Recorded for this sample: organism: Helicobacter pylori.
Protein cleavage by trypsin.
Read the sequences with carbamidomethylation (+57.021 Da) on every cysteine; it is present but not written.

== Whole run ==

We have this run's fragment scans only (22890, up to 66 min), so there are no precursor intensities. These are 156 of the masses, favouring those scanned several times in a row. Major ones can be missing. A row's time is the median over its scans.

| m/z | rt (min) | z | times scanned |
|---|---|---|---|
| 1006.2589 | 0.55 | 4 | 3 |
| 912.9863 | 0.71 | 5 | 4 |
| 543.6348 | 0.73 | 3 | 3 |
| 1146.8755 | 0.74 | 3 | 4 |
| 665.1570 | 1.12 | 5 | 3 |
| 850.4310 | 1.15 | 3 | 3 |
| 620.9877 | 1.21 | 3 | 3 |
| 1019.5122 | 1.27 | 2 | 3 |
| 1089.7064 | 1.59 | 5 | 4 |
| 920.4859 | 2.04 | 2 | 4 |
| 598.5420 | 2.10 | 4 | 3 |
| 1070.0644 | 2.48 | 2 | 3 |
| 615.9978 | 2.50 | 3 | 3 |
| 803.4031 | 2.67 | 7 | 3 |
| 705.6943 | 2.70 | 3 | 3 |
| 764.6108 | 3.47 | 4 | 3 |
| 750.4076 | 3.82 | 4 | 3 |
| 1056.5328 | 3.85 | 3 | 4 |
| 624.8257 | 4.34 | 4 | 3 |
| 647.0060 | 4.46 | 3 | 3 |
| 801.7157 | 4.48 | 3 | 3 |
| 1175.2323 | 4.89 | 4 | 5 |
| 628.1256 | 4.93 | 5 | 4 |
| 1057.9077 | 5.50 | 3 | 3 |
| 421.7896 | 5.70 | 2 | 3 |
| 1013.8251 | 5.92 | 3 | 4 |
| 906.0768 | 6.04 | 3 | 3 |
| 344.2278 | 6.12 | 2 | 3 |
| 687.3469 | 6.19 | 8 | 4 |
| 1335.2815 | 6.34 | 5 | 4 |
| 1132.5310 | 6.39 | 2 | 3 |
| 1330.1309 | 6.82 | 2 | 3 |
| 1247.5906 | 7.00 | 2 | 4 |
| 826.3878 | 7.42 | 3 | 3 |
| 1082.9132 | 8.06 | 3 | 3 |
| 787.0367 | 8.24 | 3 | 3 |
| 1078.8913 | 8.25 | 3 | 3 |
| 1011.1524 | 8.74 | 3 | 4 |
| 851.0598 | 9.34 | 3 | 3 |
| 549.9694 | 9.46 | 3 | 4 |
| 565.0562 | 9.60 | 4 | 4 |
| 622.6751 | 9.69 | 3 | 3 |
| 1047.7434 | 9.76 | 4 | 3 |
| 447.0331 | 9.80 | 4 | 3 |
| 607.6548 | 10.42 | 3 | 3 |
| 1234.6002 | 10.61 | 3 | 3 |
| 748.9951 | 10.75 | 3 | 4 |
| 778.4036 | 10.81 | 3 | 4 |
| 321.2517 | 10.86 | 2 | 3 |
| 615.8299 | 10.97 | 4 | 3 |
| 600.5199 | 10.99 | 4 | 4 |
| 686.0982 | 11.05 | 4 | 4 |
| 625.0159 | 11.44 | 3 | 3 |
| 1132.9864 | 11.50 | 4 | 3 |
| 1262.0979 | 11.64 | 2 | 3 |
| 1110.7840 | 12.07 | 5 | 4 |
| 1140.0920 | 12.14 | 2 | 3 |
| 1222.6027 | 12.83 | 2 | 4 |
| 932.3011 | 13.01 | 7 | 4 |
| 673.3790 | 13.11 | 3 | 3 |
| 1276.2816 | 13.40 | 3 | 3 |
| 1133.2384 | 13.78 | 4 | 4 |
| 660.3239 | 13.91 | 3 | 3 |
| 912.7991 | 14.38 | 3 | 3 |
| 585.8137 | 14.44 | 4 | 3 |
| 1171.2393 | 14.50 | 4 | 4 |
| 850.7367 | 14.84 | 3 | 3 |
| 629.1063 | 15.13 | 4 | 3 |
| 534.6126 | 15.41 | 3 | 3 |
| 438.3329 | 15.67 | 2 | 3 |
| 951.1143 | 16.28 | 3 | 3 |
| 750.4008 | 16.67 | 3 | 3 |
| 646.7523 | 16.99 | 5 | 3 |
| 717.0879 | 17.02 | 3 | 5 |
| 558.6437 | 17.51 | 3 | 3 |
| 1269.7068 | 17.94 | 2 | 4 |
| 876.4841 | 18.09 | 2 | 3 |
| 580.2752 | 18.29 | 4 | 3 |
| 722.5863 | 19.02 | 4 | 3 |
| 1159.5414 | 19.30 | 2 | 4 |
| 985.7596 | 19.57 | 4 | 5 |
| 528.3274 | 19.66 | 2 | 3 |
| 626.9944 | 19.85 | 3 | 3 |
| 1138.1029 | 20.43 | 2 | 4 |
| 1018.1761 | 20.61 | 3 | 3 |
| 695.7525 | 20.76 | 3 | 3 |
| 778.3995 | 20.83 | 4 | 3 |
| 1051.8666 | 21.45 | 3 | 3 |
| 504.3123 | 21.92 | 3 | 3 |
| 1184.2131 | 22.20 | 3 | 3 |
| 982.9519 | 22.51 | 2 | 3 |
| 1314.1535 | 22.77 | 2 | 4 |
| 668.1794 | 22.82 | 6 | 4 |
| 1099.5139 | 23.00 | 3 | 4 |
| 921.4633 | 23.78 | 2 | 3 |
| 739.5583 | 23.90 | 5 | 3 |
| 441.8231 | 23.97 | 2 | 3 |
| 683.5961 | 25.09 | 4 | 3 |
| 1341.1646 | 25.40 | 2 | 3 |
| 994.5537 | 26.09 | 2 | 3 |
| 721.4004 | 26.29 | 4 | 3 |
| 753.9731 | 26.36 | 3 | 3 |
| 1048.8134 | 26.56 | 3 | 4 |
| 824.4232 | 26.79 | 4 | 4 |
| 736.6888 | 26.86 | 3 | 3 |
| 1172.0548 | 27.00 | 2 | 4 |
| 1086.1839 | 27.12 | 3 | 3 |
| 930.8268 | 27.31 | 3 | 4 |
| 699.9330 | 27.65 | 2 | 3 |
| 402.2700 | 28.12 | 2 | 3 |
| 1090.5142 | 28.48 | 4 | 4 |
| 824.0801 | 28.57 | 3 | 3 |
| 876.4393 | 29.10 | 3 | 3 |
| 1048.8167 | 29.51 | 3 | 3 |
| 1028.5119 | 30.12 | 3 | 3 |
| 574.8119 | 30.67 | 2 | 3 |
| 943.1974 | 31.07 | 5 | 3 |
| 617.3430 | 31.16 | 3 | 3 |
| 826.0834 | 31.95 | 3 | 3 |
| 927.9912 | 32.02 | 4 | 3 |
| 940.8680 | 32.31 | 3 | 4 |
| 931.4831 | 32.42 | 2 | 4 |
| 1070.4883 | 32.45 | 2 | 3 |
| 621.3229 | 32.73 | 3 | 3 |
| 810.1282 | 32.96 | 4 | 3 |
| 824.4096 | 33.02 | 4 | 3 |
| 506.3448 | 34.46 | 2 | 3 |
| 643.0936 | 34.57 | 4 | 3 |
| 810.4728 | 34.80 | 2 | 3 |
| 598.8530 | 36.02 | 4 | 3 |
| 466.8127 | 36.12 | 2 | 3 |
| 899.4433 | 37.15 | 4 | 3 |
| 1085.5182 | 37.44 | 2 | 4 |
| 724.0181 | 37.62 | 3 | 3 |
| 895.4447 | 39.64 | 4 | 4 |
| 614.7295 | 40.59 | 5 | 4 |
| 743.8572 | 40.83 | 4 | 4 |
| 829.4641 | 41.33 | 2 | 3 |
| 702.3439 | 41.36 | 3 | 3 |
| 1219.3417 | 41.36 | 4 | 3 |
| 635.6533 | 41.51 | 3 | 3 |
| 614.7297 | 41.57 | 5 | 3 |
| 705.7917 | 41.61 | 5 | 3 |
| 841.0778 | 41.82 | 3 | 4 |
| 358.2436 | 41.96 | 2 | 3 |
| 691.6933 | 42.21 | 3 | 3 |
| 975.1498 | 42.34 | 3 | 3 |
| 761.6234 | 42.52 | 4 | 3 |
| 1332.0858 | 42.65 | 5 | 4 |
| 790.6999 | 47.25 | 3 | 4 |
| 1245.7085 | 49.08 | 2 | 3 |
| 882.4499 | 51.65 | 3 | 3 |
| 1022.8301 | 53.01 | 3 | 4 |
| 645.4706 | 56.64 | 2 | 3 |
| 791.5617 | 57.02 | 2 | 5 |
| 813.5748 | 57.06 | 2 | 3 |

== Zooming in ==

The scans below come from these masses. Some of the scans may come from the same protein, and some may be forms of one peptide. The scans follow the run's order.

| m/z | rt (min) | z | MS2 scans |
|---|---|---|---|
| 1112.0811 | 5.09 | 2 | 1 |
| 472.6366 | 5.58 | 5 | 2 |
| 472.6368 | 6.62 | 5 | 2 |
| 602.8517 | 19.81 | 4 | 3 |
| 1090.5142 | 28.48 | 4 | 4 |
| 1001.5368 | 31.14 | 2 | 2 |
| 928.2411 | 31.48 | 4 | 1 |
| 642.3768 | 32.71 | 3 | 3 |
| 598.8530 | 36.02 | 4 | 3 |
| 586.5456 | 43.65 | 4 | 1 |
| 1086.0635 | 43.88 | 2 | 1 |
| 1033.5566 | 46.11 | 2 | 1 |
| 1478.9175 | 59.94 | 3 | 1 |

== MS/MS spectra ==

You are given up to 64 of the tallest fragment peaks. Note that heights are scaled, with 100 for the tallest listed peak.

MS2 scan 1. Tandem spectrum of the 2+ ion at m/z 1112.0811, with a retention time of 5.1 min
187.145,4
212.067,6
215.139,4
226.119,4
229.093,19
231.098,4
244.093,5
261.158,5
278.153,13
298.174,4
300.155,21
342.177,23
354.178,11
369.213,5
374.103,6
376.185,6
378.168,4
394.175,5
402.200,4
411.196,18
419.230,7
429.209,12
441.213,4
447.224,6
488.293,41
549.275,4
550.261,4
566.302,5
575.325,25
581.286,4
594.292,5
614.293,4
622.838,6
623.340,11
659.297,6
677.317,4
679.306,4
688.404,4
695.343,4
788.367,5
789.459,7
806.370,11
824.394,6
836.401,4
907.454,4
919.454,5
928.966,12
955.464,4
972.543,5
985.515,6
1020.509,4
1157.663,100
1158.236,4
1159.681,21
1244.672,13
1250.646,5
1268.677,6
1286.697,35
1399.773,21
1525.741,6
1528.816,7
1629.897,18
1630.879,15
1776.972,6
Peak identities: {"y2+": 278.153, "y4+": 488.293, "y5+": 575.325, "y6+": 688.404, "y7+": 789.459, "y11+": 1157.663, "y12+": 1286.697, "y13+": 1399.773, "y14+": 1528.816, "y15+": 1629.897, "y16+": 1776.972, "b3+": 300.155, "b4+": 447.224, "b5+": 594.292, "b6+": 695.343, "b7+": 824.394, "y12-H2O+": 1268.677, "b4-H2O+": 429.209, "b6-H2O+": 677.317, "b7-H2O+": 806.370, "b8-H2O+": 919.454, "a4+": 419.230, "a5+": 566.302, "int. LT-CO": 187.145, "int. LT": 215.139, "int. TE": 231.098, "int. LF": 261.158, "int. LSP": 298.174, "int. PTGL": 369.213, "int. DLF": 376.185, "int. FTE": 378.168}
ID: ADLFFTELEPTGLTLSPIMK
P(correct): 0.99

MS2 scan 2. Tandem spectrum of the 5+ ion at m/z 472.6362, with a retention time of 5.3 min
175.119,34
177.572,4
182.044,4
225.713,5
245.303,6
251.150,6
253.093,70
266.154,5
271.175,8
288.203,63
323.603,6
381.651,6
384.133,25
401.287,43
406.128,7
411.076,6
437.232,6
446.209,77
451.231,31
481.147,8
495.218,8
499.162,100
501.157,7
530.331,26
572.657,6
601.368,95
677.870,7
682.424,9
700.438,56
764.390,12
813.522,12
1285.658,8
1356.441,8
Peak identities: {"y1+": 175.119, "y2+": 288.203, "y3+": 401.287, "y4+": 530.331, "y5+": 601.368, "y6+": 700.438, "y7+": 813.522, "b2+": 253.093, "b3+": 384.133, "b4+": 499.162, "b5++": 323.603, "y2-NH3+": 271.175, "y6-H2O+": 682.424, "b4-H2O+": 481.147, "int. LH": 251.150}
ID: DHMDM(+15.99)PSLHSLEHLVAEIIR
P(correct): 0.98

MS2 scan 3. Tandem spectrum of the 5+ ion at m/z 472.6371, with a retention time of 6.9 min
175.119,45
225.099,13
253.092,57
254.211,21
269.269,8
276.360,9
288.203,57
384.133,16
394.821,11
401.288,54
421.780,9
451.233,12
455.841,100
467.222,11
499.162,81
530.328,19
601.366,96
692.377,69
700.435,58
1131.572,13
Same precursor as scan 2, but 2 min later. The peaks in common include that scan's b3+, b4+, y1+, y2+, y3+, y4+, y5+ and y6+.
Peak identities: {"y1+": 175.119, "y2+": 288.203, "y3+": 401.288, "y4+": 530.328, "y5+": 601.366, "y6+": 700.435, "b2+": 253.092, "b3+": 384.133, "b4+": 499.162, "a2+": 225.099, "int. HSLE": 467.222}
ID: DHMDM(+15.99)PSLHSLEHLVAEIIR
P(correct): 0.90

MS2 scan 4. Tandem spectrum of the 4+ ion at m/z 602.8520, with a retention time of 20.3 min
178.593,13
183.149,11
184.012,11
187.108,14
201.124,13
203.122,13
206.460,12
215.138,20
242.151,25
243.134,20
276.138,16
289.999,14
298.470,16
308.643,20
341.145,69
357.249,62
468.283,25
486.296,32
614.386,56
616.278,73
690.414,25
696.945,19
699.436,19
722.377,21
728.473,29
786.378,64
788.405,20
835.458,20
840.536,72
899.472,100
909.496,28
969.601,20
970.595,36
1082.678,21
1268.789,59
Peak identities: {"y3+": 357.249, "y4+": 486.296, "y5+": 614.386, "y8+": 969.601, "y9+": 1082.678, "y11+": 1268.789, "b2+": 276.138, "b5+": 616.278, "b5++": 308.643, "b7+": 786.378, "b8+": 899.472, "y4-H2O+": 468.283, "y12-NH3++": 690.414, "int. SV": 187.108, "int. LE-CO": 215.138, "int. IQ": 242.151, "int. LE": 243.134, "int. PQD": 341.145}
ID: M(+15.99)KPQDIGIIQSVLEIIKEPIK
P(correct): 0.99

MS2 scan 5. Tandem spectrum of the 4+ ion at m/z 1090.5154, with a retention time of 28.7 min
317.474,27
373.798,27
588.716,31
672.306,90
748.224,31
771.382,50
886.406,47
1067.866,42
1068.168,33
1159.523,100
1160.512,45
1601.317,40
Peak identities: {"b6+": 672.306, "b7+": 771.382, "b8+": 886.406, "b10+": 1159.523}
ID: NHASYVVDWSPM(+15.99)GCQTGFYLTVLNHDNYTEILEVLEK
P(correct): 0.60
Not ruled out: anything else (0.40)

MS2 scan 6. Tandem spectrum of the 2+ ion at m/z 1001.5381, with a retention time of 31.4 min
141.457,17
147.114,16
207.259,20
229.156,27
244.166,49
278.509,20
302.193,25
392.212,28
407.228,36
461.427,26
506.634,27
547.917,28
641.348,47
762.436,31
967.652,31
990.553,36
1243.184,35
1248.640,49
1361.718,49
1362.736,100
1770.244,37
Peak identities: {"y1+": 147.114, "y2+": 244.166, "y3+": 407.228, "y6+": 762.436, "y8+": 990.553, "y10+": 1248.640, "y11+": 1361.718, "b6+": 641.348}
ID: GVLEEILEEEVIIEYPK
P(correct): 0.90

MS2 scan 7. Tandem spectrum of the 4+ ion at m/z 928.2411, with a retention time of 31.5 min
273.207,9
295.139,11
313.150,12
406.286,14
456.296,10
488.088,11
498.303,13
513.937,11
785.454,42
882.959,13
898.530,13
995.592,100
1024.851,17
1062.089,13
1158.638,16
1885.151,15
Peak identities: {"y4+": 456.296, "y7+": 785.454, "y8+": 898.530, "y9+": 995.592, "y9++": 498.303, "y10+": 1158.638, "int. NPT-H2O": 295.139, "int. NPT": 313.150}
ID: LLAEAFDHFVEHQLINPTFVTEYPIEISPLAR
P(correct): 0.40
Not ruled out: LLAEAFDHFVEHQLINPTFVTQYPIEISPLAR selected as M+1 (0.15); LLAEAFDHFVEHKLINPTFVTEYPIEISPLAR (0.05); anything else (0.40)

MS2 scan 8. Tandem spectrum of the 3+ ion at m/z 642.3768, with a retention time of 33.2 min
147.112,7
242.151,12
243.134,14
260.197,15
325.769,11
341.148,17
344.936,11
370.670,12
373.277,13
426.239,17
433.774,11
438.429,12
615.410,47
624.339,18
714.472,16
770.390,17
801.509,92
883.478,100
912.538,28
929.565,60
Peak identities: {"y1+": 147.112, "y2+": 260.197, "y3+": 373.277, "y5+": 615.410, "y6+": 714.472, "y7+": 801.509, "y8+": 929.565, "b4++": 243.134, "b7+": 770.390, "b8+": 883.478, "y8-NH3+": 912.538, "int. IQ": 242.151, "int. PQD": 341.148, "int. PQDIGI": 624.339}
ID: MKPQDIGIIQSVLEIIK
P(correct): 0.99

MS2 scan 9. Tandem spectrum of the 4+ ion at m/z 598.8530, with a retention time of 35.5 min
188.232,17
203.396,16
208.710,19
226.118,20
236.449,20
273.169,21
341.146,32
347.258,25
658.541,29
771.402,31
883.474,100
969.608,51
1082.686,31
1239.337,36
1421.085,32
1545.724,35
Relative to scan 4, this peptide measures about 16.00 Da lighter. The peaks in common include that scan's y8+ and y9+. Shifted by that mass: scan 4's b8+ to 883.474.
Peak identities: {"y8+": 969.608, "y9+": 1082.686, "b8+": 883.474, "int. PQD": 341.146}
ID: MKPQDIGIIQSVLEIIKEPIK
P(correct): 0.60
Not ruled out: anything else (0.40)

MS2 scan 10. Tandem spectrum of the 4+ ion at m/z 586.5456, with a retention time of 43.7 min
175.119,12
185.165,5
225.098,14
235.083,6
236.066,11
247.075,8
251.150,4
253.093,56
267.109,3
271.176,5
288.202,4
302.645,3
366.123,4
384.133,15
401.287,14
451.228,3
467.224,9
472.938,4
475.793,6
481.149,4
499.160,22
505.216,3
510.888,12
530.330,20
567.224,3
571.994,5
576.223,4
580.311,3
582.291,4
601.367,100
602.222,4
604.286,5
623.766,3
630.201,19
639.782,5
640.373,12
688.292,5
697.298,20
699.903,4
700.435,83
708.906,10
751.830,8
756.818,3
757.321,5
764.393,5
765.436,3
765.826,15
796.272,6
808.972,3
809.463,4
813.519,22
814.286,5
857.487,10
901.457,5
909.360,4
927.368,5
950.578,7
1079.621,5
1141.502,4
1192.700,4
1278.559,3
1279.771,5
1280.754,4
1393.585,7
Compared with scan 2, the neutral mass is about 15.99 Da lighter. The peaks in common include that scan's b4+, y1+, y2+, y3+, y4+, y5+, y6+ and y7+.
Peak identities: {"y1+": 175.119, "y2+": 288.202, "y3+": 401.287, "y4+": 530.330, "y5+": 601.367, "y6+": 700.435, "y7+": 813.519, "y8+": 950.578, "y8++": 475.793, "y9+": 1079.621, "y10+": 1192.700, "y11++": 640.373, "y12++": 708.906, "y12+++": 472.938, "y13++": 765.436, "y15++": 857.487, "y15+++": 571.994, "b2+": 253.093, "b3+": 384.133, "b4+": 499.160, "b5+": 630.201, "b7+": 814.286, "b8+": 927.368, "b12+": 1393.585, "b12++": 697.298, "b13++": 765.826, "b13+++": 510.888, "y2-NH3+": 271.176, "y12-H2O++": 699.903, "b2-H2O+": 235.083, "b3-H2O+": 366.123, "b4-H2O+": 481.149, "b7-H2O+": 796.272, "b8-H2O+": 909.360, "b10-H2O++": 567.224, "b11-H2O++": 623.766, "b12-H2O++": 688.292, "b13-H2O++": 756.818, "a2+": 225.098, "precursor-NH3++++": 582.291, "int. MD": 247.075, "int. LH": 251.150, "int. EH": 267.109, "int. HSLE": 467.224, "b13-H2O++ iso1": 757.321}
ID: DHMDMPSLHSLEHLVAEIIR
P(correct): 0.99

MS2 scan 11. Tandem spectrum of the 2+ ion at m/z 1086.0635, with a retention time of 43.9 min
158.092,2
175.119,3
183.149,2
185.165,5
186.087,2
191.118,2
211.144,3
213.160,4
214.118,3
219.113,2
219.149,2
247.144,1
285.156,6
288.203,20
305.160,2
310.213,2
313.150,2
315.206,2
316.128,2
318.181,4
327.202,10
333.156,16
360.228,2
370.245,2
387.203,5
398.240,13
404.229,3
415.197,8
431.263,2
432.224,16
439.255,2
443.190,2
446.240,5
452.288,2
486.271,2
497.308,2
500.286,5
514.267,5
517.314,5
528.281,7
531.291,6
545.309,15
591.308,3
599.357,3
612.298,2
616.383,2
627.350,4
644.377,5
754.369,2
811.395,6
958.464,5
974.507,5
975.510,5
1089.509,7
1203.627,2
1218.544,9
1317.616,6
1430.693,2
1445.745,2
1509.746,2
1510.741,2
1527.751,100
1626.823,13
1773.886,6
Peak identities: {"y1+": 175.119, "y2+": 288.203, "y5+": 591.308, "y6+": 754.369, "y7+": 811.395, "y8+": 958.464, "y9+": 1089.509, "y10+": 1218.544, "y11+": 1317.616, "y12+": 1430.693, "y13+": 1527.751, "y14+": 1626.823, "y15+": 1773.886, "b2+": 213.160, "b3+": 327.202, "b4+": 398.240, "b5+": 545.309, "b6+": 644.377, "y1-NH3+": 158.092, "y4-H2O+": 486.271, "y13-H2O+": 1509.746, "b5-NH3+": 528.281, "b6-NH3+": 627.350, "a2+": 185.165, "a4+": 370.245, "a5+": 517.314, "a6+": 616.383, "int. PL-CO": 183.149, "int. NA": 186.087, "int. AF-CO": 191.118, "int. PL": 211.144, "int. VN": 214.118, "int. AF": 219.113, "int. FV-CO": 219.149, "int. FV": 247.144, "int. VNA": 285.156, "int. VPL": 310.213, "int. AFV": 318.181, "int. NAF": 333.156, "int. VNAF": 432.224, "int. PLVE": 439.255, "y13-H2O+ iso1": 1510.741}
ID: IVNAFVPLVEMFGYSTDLR
P(correct): 0.99

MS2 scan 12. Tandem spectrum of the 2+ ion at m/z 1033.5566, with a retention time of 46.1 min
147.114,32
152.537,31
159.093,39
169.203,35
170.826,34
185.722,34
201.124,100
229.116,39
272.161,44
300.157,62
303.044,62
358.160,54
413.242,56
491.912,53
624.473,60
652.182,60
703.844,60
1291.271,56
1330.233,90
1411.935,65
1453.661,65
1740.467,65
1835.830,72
Peak identities: none
ID: no confident match

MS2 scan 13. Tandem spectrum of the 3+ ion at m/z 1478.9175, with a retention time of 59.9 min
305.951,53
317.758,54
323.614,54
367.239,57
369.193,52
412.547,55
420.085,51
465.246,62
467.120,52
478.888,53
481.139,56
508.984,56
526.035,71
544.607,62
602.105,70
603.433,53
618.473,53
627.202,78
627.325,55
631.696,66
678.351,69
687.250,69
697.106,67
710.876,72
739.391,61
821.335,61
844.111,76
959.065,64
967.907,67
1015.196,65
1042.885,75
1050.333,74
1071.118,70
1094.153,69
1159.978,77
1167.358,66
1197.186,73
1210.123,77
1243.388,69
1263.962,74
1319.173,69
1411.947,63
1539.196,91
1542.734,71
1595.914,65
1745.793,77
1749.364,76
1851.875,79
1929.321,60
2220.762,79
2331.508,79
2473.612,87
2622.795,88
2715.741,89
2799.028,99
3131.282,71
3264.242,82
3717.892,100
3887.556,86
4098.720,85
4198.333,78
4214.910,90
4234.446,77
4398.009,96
Peak identities: none
ID: no reliable match

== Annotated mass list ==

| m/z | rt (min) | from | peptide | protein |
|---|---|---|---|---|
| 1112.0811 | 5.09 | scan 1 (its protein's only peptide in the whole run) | ADLFFTELEPTGLTLSPIMK | ABC transporter permease (A0AAE7TSF0) (rests on one peptide) |
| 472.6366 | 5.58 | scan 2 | DHMDM(+15.99)PSLHSLEHLVAEIIR | luxS |
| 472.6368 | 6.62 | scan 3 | DHMDM(+15.99)PSLHSLEHLVAEIIR | luxS |
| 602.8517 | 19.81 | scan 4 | M(+15.99)KPQDIGIIQSVLEIIKEPIK | COG2958 family protein (A0AAE7TSC9) |
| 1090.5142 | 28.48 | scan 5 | NHASYVVDWSPM(+15.99)GCQTGFYLTVLNHDNYTEILEVLEK (uncertain) | luxS, if the peptide is right |
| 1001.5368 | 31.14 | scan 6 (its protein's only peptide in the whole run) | GVLEEILEEEVIIEYPK | a variant or close relative of argS (rests on one peptide) |
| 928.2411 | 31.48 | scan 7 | LLAEAFDHFVEHQLINPTFVTEYPIEISPLAR (only a guess) | lysS (or a close relative), if the peptide is right |
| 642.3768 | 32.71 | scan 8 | MKPQDIGIIQSVLEIIK | COG2958 family protein (A0AAE7TSC9) |
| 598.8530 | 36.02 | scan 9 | MKPQDIGIIQSVLEIIKEPIK (uncertain) | COG2958 family protein (A0AAE7TSC9), if the peptide is right |
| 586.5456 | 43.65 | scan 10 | DHMDMPSLHSLEHLVAEIIR | luxS |
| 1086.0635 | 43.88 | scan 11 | IVNAFVPLVEMFGYSTDLR | fusA |
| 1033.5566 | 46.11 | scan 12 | unlabelled | - |
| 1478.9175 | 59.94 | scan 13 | unlabelled | - |

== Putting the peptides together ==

- Scans 4 and 8: 2 peptides of COG2958 family protein (HG562_02680, A0AAE7TSC9). These scans cover residues 1-21 of its 310 residues. Scan 9 may belong here too.